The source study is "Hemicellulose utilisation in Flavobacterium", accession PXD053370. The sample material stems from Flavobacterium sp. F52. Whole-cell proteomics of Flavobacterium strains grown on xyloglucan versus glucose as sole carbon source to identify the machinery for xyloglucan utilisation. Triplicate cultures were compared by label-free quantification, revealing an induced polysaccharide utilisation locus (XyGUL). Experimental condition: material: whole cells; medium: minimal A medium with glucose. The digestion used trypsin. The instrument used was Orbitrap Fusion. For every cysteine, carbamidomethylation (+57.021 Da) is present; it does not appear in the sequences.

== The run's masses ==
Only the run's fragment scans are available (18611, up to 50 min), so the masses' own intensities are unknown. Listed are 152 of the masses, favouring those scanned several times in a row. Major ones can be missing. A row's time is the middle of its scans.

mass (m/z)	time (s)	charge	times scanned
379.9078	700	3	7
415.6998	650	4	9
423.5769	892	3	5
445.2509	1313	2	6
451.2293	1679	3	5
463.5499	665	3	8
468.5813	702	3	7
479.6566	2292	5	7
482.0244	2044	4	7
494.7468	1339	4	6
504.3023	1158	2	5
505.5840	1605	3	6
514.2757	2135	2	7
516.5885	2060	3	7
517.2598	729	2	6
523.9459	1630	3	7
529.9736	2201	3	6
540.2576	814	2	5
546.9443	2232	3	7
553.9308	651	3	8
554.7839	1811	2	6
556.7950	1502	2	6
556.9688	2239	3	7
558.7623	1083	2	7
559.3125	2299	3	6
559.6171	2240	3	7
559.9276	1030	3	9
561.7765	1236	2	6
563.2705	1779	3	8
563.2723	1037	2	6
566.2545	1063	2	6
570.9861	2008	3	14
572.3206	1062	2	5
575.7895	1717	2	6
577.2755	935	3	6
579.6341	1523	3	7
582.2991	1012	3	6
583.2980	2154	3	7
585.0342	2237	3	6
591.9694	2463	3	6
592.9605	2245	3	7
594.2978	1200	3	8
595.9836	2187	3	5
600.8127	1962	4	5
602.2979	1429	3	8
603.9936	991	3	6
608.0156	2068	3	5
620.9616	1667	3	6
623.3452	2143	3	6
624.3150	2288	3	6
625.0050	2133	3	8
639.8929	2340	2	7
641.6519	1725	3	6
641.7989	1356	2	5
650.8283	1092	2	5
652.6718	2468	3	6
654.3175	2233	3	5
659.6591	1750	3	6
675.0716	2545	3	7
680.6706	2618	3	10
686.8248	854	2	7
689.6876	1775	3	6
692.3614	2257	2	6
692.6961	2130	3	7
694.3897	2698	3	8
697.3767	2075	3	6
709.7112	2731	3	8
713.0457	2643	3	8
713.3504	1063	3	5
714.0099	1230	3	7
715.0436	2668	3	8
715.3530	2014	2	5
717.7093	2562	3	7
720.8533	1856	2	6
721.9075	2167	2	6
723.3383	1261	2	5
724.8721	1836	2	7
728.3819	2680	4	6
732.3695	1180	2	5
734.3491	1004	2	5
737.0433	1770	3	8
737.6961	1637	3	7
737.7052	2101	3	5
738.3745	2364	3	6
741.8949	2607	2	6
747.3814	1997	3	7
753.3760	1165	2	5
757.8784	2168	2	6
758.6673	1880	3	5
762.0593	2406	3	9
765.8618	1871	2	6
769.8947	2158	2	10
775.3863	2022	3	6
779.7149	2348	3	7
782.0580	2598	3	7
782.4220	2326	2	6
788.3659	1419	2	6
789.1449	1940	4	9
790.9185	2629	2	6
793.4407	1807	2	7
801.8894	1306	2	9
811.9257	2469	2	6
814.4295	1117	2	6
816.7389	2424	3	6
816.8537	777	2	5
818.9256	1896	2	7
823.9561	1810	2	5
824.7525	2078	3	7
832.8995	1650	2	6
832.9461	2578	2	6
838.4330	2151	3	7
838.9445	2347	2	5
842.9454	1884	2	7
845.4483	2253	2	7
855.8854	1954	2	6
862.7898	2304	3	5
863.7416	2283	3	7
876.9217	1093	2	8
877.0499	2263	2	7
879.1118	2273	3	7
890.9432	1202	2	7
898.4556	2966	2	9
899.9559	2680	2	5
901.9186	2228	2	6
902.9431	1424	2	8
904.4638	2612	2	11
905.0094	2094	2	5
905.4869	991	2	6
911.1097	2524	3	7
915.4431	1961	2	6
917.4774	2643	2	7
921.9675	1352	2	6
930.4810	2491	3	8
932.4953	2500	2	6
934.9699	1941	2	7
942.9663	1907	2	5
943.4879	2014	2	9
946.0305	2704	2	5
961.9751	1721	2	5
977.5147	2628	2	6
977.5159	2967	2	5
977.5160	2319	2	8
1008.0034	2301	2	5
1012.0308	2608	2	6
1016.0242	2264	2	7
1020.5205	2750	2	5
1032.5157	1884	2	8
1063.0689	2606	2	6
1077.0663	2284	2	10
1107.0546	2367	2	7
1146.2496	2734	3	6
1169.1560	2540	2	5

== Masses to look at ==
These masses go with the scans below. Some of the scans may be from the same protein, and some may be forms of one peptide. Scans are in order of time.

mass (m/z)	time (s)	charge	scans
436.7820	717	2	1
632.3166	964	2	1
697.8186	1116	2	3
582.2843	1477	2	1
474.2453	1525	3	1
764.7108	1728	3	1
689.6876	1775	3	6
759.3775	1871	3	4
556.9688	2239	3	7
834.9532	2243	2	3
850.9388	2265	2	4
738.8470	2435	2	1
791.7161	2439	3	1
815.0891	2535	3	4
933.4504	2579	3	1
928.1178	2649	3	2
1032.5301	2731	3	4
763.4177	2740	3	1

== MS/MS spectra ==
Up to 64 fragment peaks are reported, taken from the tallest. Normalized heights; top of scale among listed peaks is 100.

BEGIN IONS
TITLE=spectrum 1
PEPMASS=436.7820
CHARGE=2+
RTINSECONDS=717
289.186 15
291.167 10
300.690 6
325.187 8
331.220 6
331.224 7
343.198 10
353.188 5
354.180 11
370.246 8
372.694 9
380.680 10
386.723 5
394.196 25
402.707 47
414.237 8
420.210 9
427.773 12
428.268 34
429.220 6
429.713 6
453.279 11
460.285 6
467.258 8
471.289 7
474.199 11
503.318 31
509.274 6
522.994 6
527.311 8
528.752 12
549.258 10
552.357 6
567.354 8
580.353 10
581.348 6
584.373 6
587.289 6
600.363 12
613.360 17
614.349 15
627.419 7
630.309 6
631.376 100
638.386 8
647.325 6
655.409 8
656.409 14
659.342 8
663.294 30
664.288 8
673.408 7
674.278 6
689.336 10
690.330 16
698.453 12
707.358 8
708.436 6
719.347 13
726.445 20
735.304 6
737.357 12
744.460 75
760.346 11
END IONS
Matched peaks:
- y3, 289.19
- y5, 503.32
- y6, 631.38
- y7, 744.46
- b3, 370.25
- b4, 471.29
- b5, 584.37
- b6, 655.41
- b7, 726.45
- y6-H2O, 613.36
- y6-NH3, 614.35
- b4-H2O, 453.28
- b5-NH3, 567.35
- b6-NH3, 638.39
- b7-H2O, 708.44
- a6, 627.42
- a7, 698.45
- precursor-H2O++, 427.77
- precursor-NH3++, 428.27
- int. LQT-H2O, 325.19
- int. LQT, 343.20
Ranked matches:
#1 KLQTLAAK (prob. 99%)

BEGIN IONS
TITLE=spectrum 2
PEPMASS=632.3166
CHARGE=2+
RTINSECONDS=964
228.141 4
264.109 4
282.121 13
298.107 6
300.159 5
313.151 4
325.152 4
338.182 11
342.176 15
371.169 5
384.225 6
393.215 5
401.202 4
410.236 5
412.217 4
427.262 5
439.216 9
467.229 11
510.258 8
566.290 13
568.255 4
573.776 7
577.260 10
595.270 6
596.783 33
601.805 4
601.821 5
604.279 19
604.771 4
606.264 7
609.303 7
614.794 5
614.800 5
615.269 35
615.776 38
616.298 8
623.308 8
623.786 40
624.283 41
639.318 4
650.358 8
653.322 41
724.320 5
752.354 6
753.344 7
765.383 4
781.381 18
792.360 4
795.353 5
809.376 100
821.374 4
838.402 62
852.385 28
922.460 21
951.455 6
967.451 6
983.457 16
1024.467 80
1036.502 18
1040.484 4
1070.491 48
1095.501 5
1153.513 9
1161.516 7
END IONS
Matched peaks:
- y3, 439.22
- y4, 510.26
- y6, 752.35
- y7, 809.38
- y8, 922.46
- y9, 1036.50
- b3, 342.18
- b3-NH3, 325.15
- b6-NH3, 609.30
- precursor-H2O++, 623.31
- int. GNQA, 371.17
Ranked matches:
#1 LNNIGNQAYEK (prob. 99%)
Protein: TonB-dependent receptor (NU08_2474, A0A444VY30, Flavobacterium anhuiense)
Likely also present: GHSMSDAQLYR [z=2] - b3 282.12, y2 338.18, y5 650.36, y6 765.38, y8 983.46, y9 1070.49

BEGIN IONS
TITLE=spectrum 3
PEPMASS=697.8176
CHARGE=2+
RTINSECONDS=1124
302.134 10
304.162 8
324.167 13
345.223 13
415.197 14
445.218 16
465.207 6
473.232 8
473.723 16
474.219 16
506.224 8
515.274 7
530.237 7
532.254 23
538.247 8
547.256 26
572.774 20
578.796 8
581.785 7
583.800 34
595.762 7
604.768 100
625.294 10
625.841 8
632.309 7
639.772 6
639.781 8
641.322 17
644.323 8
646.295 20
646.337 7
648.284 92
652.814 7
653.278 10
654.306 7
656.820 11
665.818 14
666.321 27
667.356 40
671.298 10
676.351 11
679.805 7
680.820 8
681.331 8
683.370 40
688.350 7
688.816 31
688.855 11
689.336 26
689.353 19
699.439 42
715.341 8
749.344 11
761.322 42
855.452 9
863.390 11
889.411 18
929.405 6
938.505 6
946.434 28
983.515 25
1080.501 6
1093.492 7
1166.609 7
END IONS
Matched peaks:
- y2, 304.16
- y4, 532.25
- y5, 646.30
- y6, 761.32
- y7, 889.41
- y7++, 445.22
- y8, 946.43
- y8++, 473.72
- y9, 1093.49
- y9++, 547.26
- y10++, 604.77
- y11++, 648.28
- b3, 302.13
- b5, 506.22
- b7, 749.34
- b8, 863.39
- y8-NH3, 929.41
- y8-NH3++, 465.21
- y9-H2O++, 538.25
- y10-H2O++, 595.76
- y11-NH3++, 639.77
- precursor-H2O++, 688.82
Ranked matches:
#1 VSDFGKDNPMER (prob. 99%)

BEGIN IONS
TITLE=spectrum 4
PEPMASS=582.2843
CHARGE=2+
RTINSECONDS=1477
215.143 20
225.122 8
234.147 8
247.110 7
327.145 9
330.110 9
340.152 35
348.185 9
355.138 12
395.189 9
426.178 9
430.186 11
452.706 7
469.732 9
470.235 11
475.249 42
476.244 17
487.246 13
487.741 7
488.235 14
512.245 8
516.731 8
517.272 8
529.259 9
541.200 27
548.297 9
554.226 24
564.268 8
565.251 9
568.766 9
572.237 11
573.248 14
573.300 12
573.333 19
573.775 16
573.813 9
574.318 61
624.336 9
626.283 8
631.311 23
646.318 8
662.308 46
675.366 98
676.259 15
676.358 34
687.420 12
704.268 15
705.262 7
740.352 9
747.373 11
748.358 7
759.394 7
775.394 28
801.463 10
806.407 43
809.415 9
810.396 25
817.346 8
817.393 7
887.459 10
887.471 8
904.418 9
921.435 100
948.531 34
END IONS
Matched peaks:
- y4, 475.25
- y5, 574.32
- y6, 675.37
- y7, 806.41
- y8, 921.44
- y7-NH3++, 395.19
- y8-NH3, 904.42
- y8-NH3++, 452.71
- b2-H2O, 225.12
- b3-H2O, 340.15
- b5-H2O, 572.24
- precursor-NH3++, 573.78
Ranked matches:
#1 ELDMTVNDVK (prob. 99%)
Protein: RNA polymerase primary sigma factor (sigA, A0A1G5B1B9, Flavobacterium anhuiense)

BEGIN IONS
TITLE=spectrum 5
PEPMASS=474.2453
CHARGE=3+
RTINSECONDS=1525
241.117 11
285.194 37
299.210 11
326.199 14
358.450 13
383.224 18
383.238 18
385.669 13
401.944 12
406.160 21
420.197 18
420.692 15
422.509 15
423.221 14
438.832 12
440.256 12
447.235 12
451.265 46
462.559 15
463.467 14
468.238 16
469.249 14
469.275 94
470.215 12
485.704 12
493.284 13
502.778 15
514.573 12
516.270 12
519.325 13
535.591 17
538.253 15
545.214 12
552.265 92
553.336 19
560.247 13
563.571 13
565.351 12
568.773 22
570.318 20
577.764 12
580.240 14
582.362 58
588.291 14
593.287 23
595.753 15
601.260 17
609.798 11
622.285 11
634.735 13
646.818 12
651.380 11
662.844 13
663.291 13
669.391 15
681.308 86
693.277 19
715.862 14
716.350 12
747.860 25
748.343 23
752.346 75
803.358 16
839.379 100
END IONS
Matched peaks:
- y3, 423.22
- y4, 552.27
- y5, 681.31
- y6, 752.35
- y7, 839.38
- y7++, 420.20
- y10++, 568.77
- b3, 285.19
- b5, 469.28
- b6, 582.36
- b7, 669.39
- y5-H2O, 663.29
- y11-NH3++, 609.80
- b5-H2O, 451.27
- b7-H2O, 651.38
- b7-H2O++, 326.20
- precursor-H2O+++, 468.24
- int. EEF, 406.16
Ranked matches:
#1 GKVPSISAEEFEK (prob. 99%)

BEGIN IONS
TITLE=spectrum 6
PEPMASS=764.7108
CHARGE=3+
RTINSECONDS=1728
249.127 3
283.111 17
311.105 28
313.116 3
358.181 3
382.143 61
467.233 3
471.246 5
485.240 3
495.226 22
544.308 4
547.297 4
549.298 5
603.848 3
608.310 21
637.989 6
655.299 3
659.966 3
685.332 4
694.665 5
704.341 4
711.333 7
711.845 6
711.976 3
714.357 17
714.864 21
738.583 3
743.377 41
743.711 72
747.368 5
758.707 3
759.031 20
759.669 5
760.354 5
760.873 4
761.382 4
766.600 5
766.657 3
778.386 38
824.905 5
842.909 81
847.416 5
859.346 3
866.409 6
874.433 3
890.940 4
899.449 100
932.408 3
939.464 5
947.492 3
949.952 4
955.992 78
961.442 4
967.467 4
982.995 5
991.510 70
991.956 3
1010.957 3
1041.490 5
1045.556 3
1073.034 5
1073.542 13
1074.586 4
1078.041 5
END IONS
Matched peaks:
- y9++, 471.25
- y10++, 549.30
- y13++, 714.36
- y14++, 778.39
- y15++, 842.91
- y16++, 899.45
- y17++, 955.99
- y18++, 991.51
- y19++, 1073.03
- b2, 311.11
- b3, 382.14
- b4, 495.23
- b5, 608.31
- y16-NH3++, 890.94
- y18-NH3++, 983.00
- b5-CH4SO, 544.31
- a2, 283.11
- a4, 467.23
- precursor-CH4SO+++, 743.38
- precursor-H2O+++, 758.71
- precursor-NH3+++, 759.03
- y13++ 13C, 714.86
- precursor-CH4SO+++ 13C, 743.71
- y19++ 13C, 1073.54
Ranked matches:
#1 M[Oxidation]YALLEQSNERPPSAEEIAK (prob. 90%)
Protein: RNA polymerase primary sigma factor (sigA, A0A1G5B1B9, Flavobacterium anhuiense)

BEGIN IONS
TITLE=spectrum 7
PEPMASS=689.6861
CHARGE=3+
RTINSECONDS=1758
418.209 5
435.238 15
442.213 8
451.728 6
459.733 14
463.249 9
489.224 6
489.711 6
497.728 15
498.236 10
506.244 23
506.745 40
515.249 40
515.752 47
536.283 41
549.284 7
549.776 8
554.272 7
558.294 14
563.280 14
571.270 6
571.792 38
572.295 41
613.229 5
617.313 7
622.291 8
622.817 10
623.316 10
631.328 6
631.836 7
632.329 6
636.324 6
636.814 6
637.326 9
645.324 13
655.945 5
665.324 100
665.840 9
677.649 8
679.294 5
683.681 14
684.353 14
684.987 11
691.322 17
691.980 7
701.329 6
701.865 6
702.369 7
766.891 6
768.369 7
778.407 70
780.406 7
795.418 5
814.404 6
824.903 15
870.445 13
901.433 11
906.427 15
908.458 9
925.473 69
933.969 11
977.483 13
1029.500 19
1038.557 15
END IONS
Matched peaks:
- y3, 435.24
- y4, 536.28
- y5, 665.32
- y6, 778.41
- y7, 925.47
- y8, 1038.56
- y15++, 933.97
- y16++, 977.48
- b5, 572.30
- b7, 814.40
- b8, 901.43
- b9, 1029.50
- b9++, 515.25
- b10++, 571.79
- b11++, 645.32
- b12++, 701.87
- y3-NH3, 418.21
- y7-NH3, 908.46
- b8-H2O++, 442.21
- b9-H2O++, 506.24
- b10-NH3++, 563.28
- b11-H2O++, 636.32
- b11-NH3++, 636.81
- precursor-H2O+++, 683.68
- b9++ 13C, 515.75
- b12++ 13C, 702.37
Ranked matches:
#1 LSQDKNQSQLFIETPYR (prob. 99%)

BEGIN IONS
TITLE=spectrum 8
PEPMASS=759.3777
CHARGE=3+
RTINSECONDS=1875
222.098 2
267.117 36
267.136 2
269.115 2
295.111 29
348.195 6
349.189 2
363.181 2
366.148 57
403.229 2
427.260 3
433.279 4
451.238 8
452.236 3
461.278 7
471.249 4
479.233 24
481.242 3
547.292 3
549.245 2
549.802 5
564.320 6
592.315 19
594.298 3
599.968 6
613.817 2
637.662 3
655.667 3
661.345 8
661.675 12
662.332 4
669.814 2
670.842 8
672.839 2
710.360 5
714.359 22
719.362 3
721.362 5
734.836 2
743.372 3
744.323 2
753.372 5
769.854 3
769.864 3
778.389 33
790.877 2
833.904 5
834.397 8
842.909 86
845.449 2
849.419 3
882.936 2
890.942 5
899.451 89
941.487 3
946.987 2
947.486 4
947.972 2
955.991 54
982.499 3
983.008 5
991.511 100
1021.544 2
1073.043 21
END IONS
Compared with scan 6, the neutral mass is about 16.00 Da lighter. Shared peaks include that scan's y9++, y13++, y14++, y15++, y16++, y17++, y18++ and y19++. Moved by the same mass: scan 6's b2 to 295.11, b3 to 366.15, b4 to 479.23, b5 to 592.32.
Matched peaks:
- y9, 941.49
- y9++, 471.25
- y11++, 613.82
- y12++, 670.84
- y13++, 714.36
- y14++, 778.39
- y15++, 842.91
- y16++, 899.45
- y17++, 955.99
- y17+++, 637.66
- y18++, 991.51
- y18+++, 661.35
- y19++, 1073.04
- b2, 295.11
- b3, 366.15
- b4, 479.23
- b5, 592.32
- b6, 721.36
- b7, 849.42
- y12-NH3++, 662.33
- y15-H2O++, 833.90
- y15-NH3++, 834.40
- y16-NH3++, 890.94
- y17-H2O++, 946.99
- y17-NH3++, 947.49
- y18-H2O++, 982.50
- y18-NH3++, 983.01
- a2, 267.12
- a4, 451.24
- a5, 564.32
- precursor-H2O+++, 753.37
- int. YALL, 461.28
- y18+++ 13C, 661.68
Ranked matches:
#1 MYALLEQSNERPPSAEEIAK (prob. 99%)
Protein: RNA polymerase primary sigma factor (sigA, A0A1G5B1B9, Flavobacterium anhuiense)

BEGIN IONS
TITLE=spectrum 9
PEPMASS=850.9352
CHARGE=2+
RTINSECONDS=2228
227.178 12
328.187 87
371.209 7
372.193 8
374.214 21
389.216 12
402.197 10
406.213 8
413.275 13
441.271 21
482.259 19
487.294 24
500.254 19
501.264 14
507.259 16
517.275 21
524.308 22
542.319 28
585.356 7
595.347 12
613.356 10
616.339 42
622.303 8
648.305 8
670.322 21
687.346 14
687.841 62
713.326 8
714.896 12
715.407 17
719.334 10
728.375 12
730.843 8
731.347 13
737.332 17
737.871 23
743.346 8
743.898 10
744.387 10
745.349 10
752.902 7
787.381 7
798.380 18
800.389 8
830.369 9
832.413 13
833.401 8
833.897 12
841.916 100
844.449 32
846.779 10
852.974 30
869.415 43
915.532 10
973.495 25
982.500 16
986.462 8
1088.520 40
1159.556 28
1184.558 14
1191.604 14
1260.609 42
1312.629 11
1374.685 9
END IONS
Matched peaks:
- y3, 374.21
- y4, 487.29
- y5, 616.34
- y6, 715.41
- y7, 844.45
- y8, 973.50
- y9, 1088.52
- y10, 1159.56
- y11, 1260.61
- y12++, 687.35
- y13++, 743.90
- b3, 328.19
- b4, 441.27
- b5, 542.32
- b6, 613.36
- b7, 728.38
- b9, 986.46
- y11-NH3++, 622.30
- b5-H2O, 524.31
- b6-H2O, 595.35
- a4, 413.28
- a6, 585.36
Ranked matches:
#1 VDLITADEEVELAQR (prob. 99%)
Protein: RNA polymerase primary sigma factor (sigA, A0A1G5B1B9, Flavobacterium anhuiense)

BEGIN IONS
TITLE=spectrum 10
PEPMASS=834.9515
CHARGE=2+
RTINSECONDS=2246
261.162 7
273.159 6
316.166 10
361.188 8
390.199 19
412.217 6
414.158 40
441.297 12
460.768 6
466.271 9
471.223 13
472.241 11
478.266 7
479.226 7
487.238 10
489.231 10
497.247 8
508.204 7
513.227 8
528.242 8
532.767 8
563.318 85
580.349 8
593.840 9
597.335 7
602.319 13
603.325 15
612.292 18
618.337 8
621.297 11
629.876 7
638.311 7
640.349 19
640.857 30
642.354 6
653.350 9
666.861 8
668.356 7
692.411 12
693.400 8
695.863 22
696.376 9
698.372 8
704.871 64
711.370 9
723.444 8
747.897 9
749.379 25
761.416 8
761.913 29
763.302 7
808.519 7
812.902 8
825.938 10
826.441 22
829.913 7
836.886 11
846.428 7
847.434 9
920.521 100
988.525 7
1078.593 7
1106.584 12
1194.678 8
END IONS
Matched peaks:
- y4, 466.27
- y5, 563.32
- y8, 920.52
- y8++, 460.77
- y12++, 640.35
- y13++, 704.87
- y14++, 761.42
- b2, 261.16
- b3, 390.20
- b6, 621.30
- b7, 749.38
- b8, 846.43
- b9++, 497.25
- b10, 1106.58
- b11++, 602.32
- b13++, 711.37
- b14++, 761.91
- y13-H2O++, 695.86
- y13-NH3++, 696.38
- b12-H2O++, 666.86
- a10, 1078.59
- precursor-H2O++, 825.94
- precursor-NH3++, 826.44
- int. PFA, 316.17
Ranked matches:
#1 FIESSGKPFLPFATK (prob. 99%)

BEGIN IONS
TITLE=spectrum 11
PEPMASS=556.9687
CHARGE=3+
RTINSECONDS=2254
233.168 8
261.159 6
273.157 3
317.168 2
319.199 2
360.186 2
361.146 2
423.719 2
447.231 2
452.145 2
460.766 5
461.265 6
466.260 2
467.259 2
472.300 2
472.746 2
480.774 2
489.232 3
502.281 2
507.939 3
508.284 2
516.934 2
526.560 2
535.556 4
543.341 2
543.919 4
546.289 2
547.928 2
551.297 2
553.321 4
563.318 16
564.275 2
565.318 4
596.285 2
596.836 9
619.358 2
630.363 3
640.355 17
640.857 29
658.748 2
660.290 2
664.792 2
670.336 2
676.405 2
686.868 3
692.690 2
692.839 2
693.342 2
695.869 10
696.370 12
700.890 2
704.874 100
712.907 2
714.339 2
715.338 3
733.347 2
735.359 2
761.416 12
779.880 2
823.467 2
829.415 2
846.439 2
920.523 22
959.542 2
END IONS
Same neutral mass as scan 10, at another charge and at about the same time. The peaks in common include scan 10's b8, y4, y5, y8, y8++, y12++, y13++ and y14++.
Matched peaks:
- y3, 319.20
- y4, 466.26
- y5, 563.32
- y6, 676.41
- y7, 823.47
- y8, 920.52
- y8++, 460.77
- y10++, 553.32
- y11++, 596.84
- y12++, 640.36
- y13++, 704.87
- y14++, 761.42
- b2, 261.16
- b5, 564.28
- b8, 846.44
- b8++, 423.72
- y5-NH3, 546.29
- y5-H2O++, 273.16
- y13-H2O++, 695.87
- y13-NH3++, 696.37
- b8-NH3, 829.42
- a2, 233.17
- precursor-NH3+++, 551.30
- int. SSGK, 360.19
- y8++ 13C, 461.27
Ranked matches:
#1 FIESSGKPFLPFATK (prob. 99%)

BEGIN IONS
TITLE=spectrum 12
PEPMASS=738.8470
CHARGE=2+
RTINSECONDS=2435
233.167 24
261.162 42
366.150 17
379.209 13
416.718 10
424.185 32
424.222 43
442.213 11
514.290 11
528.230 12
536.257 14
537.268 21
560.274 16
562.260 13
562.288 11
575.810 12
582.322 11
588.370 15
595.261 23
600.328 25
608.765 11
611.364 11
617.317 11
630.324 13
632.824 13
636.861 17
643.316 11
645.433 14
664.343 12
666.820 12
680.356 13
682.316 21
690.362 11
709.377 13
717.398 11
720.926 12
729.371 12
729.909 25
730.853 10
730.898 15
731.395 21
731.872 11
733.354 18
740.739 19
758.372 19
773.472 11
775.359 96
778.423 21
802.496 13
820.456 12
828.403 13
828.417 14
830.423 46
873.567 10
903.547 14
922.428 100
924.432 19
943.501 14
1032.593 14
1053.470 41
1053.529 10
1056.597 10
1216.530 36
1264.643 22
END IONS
Matched peaks:
- y4, 560.27
- y6, 775.36
- y7, 922.43
- y8, 1053.47
- y9, 1216.53
- y9++, 608.77
- b2, 261.16
- b3, 424.22
- a2, 233.17
- int. MFS, 366.15
Ranked matches:
#1 LFYMFSQSYYK (prob. 99%)
Protein: DNA uptake lipoprotein-like protein (NU08_4495, A0A444VS92, Flavobacterium anhuiense)

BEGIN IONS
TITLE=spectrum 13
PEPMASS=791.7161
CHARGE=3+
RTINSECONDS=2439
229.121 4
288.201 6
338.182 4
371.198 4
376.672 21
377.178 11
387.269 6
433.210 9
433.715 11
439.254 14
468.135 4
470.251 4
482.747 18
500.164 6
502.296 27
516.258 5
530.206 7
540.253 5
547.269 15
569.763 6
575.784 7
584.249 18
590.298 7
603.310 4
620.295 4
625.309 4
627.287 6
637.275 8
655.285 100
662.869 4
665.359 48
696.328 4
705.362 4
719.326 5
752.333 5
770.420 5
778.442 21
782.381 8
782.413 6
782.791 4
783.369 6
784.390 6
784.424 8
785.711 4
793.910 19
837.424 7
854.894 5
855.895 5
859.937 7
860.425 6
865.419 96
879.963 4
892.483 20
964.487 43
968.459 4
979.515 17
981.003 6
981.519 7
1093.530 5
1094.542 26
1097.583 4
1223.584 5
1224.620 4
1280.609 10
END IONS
Matched peaks:
- y2, 288.20
- y3, 387.27
- y4, 502.30
- y5, 665.36
- y6, 778.44
- y7, 892.48
- y8, 979.52
- y9, 1094.54
- y10, 1223.58
- y11, 1280.61
- y15++, 859.94
- b3, 338.18
- b5, 584.25
- b6, 655.29
- b7, 752.33
- b7++, 376.67
- b8, 865.42
- b8++, 433.21
- b9, 964.49
- b9++, 482.75
- b10, 1093.53
- b10++, 547.27
- b11++, 575.78
- b16++, 854.89
- y12-H2O++, 696.33
- b6-H2O, 637.28
- a6, 627.29
- a8, 837.42
- precursor-H2O+++, 785.71
- int. PLVE, 439.25
Ranked matches:
#1 HLSMDAPLVEGEDSNLYDVLR (prob. 99%)
Protein: RNA polymerase primary sigma factor (sigA, A0A1G5B1B9, Flavobacterium anhuiense)

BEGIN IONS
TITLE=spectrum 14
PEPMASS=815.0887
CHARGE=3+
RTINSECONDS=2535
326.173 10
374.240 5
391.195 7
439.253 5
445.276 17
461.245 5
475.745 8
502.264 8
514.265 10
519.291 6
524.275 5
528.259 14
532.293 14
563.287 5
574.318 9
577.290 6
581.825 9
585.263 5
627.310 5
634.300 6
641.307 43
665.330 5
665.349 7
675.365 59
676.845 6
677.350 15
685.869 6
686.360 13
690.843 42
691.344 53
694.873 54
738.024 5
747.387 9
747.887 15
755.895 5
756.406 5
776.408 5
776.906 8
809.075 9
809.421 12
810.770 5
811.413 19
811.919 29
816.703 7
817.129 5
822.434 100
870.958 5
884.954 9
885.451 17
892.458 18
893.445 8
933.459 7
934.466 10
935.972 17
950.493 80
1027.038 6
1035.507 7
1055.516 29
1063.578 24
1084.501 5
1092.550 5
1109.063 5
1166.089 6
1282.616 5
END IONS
Matched peaks:
- y3, 374.24
- y4, 445.28
- y5, 574.32
- y6, 675.37
- y7, 822.43
- y8, 950.49
- y8++, 475.75
- y9, 1063.58
- y9++, 532.29
- y10++, 581.83
- y12++, 694.87
- y13++, 776.41
- y17++, 1027.04
- b3, 391.20
- b4, 519.29
- b7, 892.46
- b8, 1055.52
- b8++, 528.26
- b10++, 641.31
- b11++, 690.84
- b12++, 747.39
- b13++, 811.41
- b14++, 884.95
- b17++, 1035.51
- y8-NH3, 933.46
- y12-H2O++, 685.87
- y12-NH3++, 686.36
- b4-NH3, 502.26
- precursor-H2O+++, 809.08
- precursor-NH3+++, 809.42
- int. PEV, 326.17
- int. PEVL, 439.25
- b11++ 13C, 691.34
- b12++ 13C, 747.89
- y13++ 13C, 776.91
- b13++ 13C, 811.92
- b14++ 13C, 885.45
Ranked matches:
#1 INYKPFEYPEVLQFTEAINK (prob. 99%)
Protein: ribonucleoside-diphosphate reductase (nrdB_2, A0AAC9GJJ6, Flavobacterium anhuiense)

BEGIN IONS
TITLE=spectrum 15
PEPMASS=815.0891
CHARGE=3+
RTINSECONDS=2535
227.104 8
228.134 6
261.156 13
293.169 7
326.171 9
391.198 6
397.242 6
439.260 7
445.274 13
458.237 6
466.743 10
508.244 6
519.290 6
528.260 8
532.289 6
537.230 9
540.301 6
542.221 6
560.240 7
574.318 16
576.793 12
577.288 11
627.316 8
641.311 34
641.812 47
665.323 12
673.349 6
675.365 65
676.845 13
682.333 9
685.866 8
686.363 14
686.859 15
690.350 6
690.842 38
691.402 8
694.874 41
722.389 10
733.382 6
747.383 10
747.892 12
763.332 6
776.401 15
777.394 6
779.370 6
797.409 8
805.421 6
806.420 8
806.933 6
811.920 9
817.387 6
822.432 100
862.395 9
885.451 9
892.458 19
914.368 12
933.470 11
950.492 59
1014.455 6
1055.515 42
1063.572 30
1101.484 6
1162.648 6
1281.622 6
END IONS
Same precursor as scan 14 and at about the same time. Shared peaks include that scan's y5, y6, y7, y8, y9, y9++, y12++ and y13++.
Matched peaks:
- y2, 261.16
- y4, 445.27
- y5, 574.32
- y6, 675.37
- y7, 822.43
- y8, 950.49
- y9, 1063.57
- y9++, 532.29
- y10, 1162.65
- y12++, 694.87
- y13++, 776.40
- y19+++, 777.39
- b2, 228.13
- b3, 391.20
- b4, 519.29
- b7, 892.46
- b8, 1055.52
- b8++, 528.26
- b9++, 576.79
- b10, 1281.62
- b10++, 641.31
- b11++, 690.84
- b12++, 747.38
- y7-NH3, 805.42
- y8-NH3, 933.47
- y8-H2O++, 466.74
- y12-H2O++, 685.87
- y12-NH3++, 686.36
- b11-NH3++, 682.33
- int. PE, 227.10
- int. PEV, 326.17
- int. PFEY, 537.23
- int. PFEYPE, 763.33
- b10++ 13C, 641.81
- y12-NH3++ 13C, 686.86
- b12++ 13C, 747.89
Ranked matches:
#1 INYKPFEYPEVLQFTEAINK (prob. 99%)
Protein: ribonucleoside-diphosphate reductase (nrdB_2, A0AAC9GJJ6, Flavobacterium anhuiense)

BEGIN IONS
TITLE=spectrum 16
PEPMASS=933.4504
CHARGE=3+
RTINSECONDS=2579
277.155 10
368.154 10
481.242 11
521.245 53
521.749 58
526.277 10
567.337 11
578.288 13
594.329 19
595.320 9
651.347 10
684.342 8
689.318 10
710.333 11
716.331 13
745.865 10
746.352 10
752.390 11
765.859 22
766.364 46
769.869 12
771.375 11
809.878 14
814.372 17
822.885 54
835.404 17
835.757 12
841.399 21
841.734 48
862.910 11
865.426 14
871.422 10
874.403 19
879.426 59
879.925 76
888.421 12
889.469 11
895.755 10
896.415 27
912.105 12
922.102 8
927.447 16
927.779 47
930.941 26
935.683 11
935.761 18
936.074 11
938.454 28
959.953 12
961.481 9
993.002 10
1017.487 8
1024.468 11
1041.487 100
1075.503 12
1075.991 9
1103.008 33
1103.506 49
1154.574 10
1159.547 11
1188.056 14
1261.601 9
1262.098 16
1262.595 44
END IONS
Matched peaks:
- y6, 752.39
- y8, 938.45
- y9++, 526.28
- y19++, 1103.01
- y20++, 1159.55
- y21++, 1188.06
- y22++, 1261.60
- y22+++, 841.40
- y23+++, 895.76
- b2, 277.16
- b4, 481.24
- b5, 594.33
- b6, 651.35
- b7, 766.36
- b14++, 809.88
- b15++, 874.40
- b16++, 930.94
- b22++, 1262.10
- precursor-H2O+++, 927.45
- precursor-NH3+++, 927.78
- y22+++ 13C, 841.73
- y19++ 13C, 1103.51
- b22++ 13C, 1262.60
Ranked matches:
#1 LYFGLGDQHPM[Oxidation]TLEEIGETFDLTR (prob. 90%)
Protein: RNA polymerase primary sigma factor (sigA, A0A1G5B1B9, Flavobacterium anhuiense)

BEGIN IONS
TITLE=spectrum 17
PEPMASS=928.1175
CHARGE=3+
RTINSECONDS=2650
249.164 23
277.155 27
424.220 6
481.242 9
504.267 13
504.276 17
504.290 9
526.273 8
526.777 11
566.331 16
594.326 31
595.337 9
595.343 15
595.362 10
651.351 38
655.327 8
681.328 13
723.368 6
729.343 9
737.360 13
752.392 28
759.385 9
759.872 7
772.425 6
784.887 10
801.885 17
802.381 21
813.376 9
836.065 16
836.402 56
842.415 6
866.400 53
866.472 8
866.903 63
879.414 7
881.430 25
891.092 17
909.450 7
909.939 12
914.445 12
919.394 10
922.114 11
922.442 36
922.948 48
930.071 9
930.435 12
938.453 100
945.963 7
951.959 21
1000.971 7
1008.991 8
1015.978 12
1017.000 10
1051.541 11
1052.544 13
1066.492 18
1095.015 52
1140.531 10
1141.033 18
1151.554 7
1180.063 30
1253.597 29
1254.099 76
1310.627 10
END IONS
Against scan 16, this peptide measures about 16.00 Da lighter. Shared peaks include that scan's b2, b4, b5, b6, y6, y8 and y9++. Shifted by that mass, divided by the ion's charge: scan 16's b14++ to 801.89, b15++ to 866.40, b16++ to 922.95, b22++ to 1254.10, y19++ to 1095.02.
Matched peaks:
- y4, 504.28
- y6, 752.39
- y7, 881.43
- y8, 938.45
- y9, 1051.54
- y9++, 526.27
- y11++, 655.33
- y17++, 1008.99
- y19++, 1095.02
- y20++, 1151.55
- y21++, 1180.06
- y22++, 1253.60
- y22+++, 836.07
- b2, 277.16
- b3, 424.22
- b4, 481.24
- b5, 594.33
- b6, 651.35
- b13++, 737.36
- b14++, 801.89
- b15++, 866.40
- b16++, 922.95
- b18++, 1015.98
- b19++, 1066.49
- b22++, 1254.10
- b16-NH3++, 914.45
- a2, 249.16
- a5, 566.33
- precursor-H2O+++, 922.11
- precursor-NH3+++, 922.44
- y9++ 13C, 526.78
- b14++ 13C, 802.38
- b15++ 13C, 866.90
- y9 13C, 1052.54
Ranked matches:
#1 LYFGLGDQHPMTLEEIGETFDLTR (prob. 99%)
Protein: RNA polymerase primary sigma factor (sigA, A0A1G5B1B9, Flavobacterium anhuiense)

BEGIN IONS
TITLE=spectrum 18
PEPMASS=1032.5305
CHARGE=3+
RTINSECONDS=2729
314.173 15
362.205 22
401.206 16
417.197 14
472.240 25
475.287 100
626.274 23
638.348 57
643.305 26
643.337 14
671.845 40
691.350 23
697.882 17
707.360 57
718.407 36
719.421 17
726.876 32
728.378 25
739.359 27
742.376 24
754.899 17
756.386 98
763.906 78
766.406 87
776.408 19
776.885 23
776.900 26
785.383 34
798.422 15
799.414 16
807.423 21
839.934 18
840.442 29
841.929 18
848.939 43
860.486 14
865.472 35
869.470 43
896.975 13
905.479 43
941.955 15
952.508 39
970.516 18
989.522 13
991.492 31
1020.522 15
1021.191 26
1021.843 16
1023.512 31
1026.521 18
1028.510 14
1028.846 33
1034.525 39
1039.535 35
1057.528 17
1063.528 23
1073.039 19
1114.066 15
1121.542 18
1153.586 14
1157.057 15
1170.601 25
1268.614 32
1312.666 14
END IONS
Matched peaks: nothing assigned
Ranked matches: not identified

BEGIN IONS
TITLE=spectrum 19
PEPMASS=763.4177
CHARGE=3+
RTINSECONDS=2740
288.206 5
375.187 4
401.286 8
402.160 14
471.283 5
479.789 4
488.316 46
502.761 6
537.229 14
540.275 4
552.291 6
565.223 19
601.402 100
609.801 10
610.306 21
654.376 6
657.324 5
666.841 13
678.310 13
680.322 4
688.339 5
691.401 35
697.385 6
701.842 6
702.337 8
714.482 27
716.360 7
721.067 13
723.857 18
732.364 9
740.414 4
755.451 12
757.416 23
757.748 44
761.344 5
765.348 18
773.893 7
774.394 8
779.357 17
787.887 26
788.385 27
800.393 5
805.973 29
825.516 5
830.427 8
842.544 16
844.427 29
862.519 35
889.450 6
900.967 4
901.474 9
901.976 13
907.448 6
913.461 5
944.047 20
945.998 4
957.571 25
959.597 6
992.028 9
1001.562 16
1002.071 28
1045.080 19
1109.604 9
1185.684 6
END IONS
Matched peaks: nothing assigned
Ranked matches: unidentified

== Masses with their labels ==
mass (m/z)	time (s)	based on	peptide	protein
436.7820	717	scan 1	KLQTLAAK	-
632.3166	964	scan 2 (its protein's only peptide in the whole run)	LNNIGNQAYEK	TonB-dependent receptor (A0A444VY30) (rests on one peptide)
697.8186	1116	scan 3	VSDFGKDNPMER	-
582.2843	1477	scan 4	ELDMTVNDVK	sigA
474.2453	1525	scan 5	GKVPSISAEEFEK	-
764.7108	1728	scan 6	M[Oxidation]YALLEQSNERPPSAEEIAK	sigA
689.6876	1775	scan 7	LSQDKNQSQLFIETPYR	-
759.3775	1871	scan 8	MYALLEQSNERPPSAEEIAK	sigA
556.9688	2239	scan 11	FIESSGKPFLPFATK	-
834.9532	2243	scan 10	FIESSGKPFLPFATK	-
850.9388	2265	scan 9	VDLITADEEVELAQR	sigA
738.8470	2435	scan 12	LFYMFSQSYYK	DNA uptake lipoprotein-like protein (A0A444VS92)
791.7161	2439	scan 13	HLSMDAPLVEGEDSNLYDVLR	sigA
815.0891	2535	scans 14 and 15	INYKPFEYPEVLQFTEAINK	ribonucleoside-diphosphate reductase (A0AAC9GJJ6)
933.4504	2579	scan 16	LYFGLGDQHPM[Oxidation]TLEEIGETFDLTR	sigA
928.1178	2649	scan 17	LYFGLGDQHPMTLEEIGETFDLTR	sigA
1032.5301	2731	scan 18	unlabelled	-
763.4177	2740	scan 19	unlabelled	-

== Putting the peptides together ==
- Scans 4, 6, 8, 9, 13, 16 and 17: 5 peptides of RNA polymerase primary sigma factor (sigA, A0A1G5B1B9, Flavobacterium anhuiense). These scans cover residues 28-42, 141-170, 179-199 and 236-259 of its 287 residues.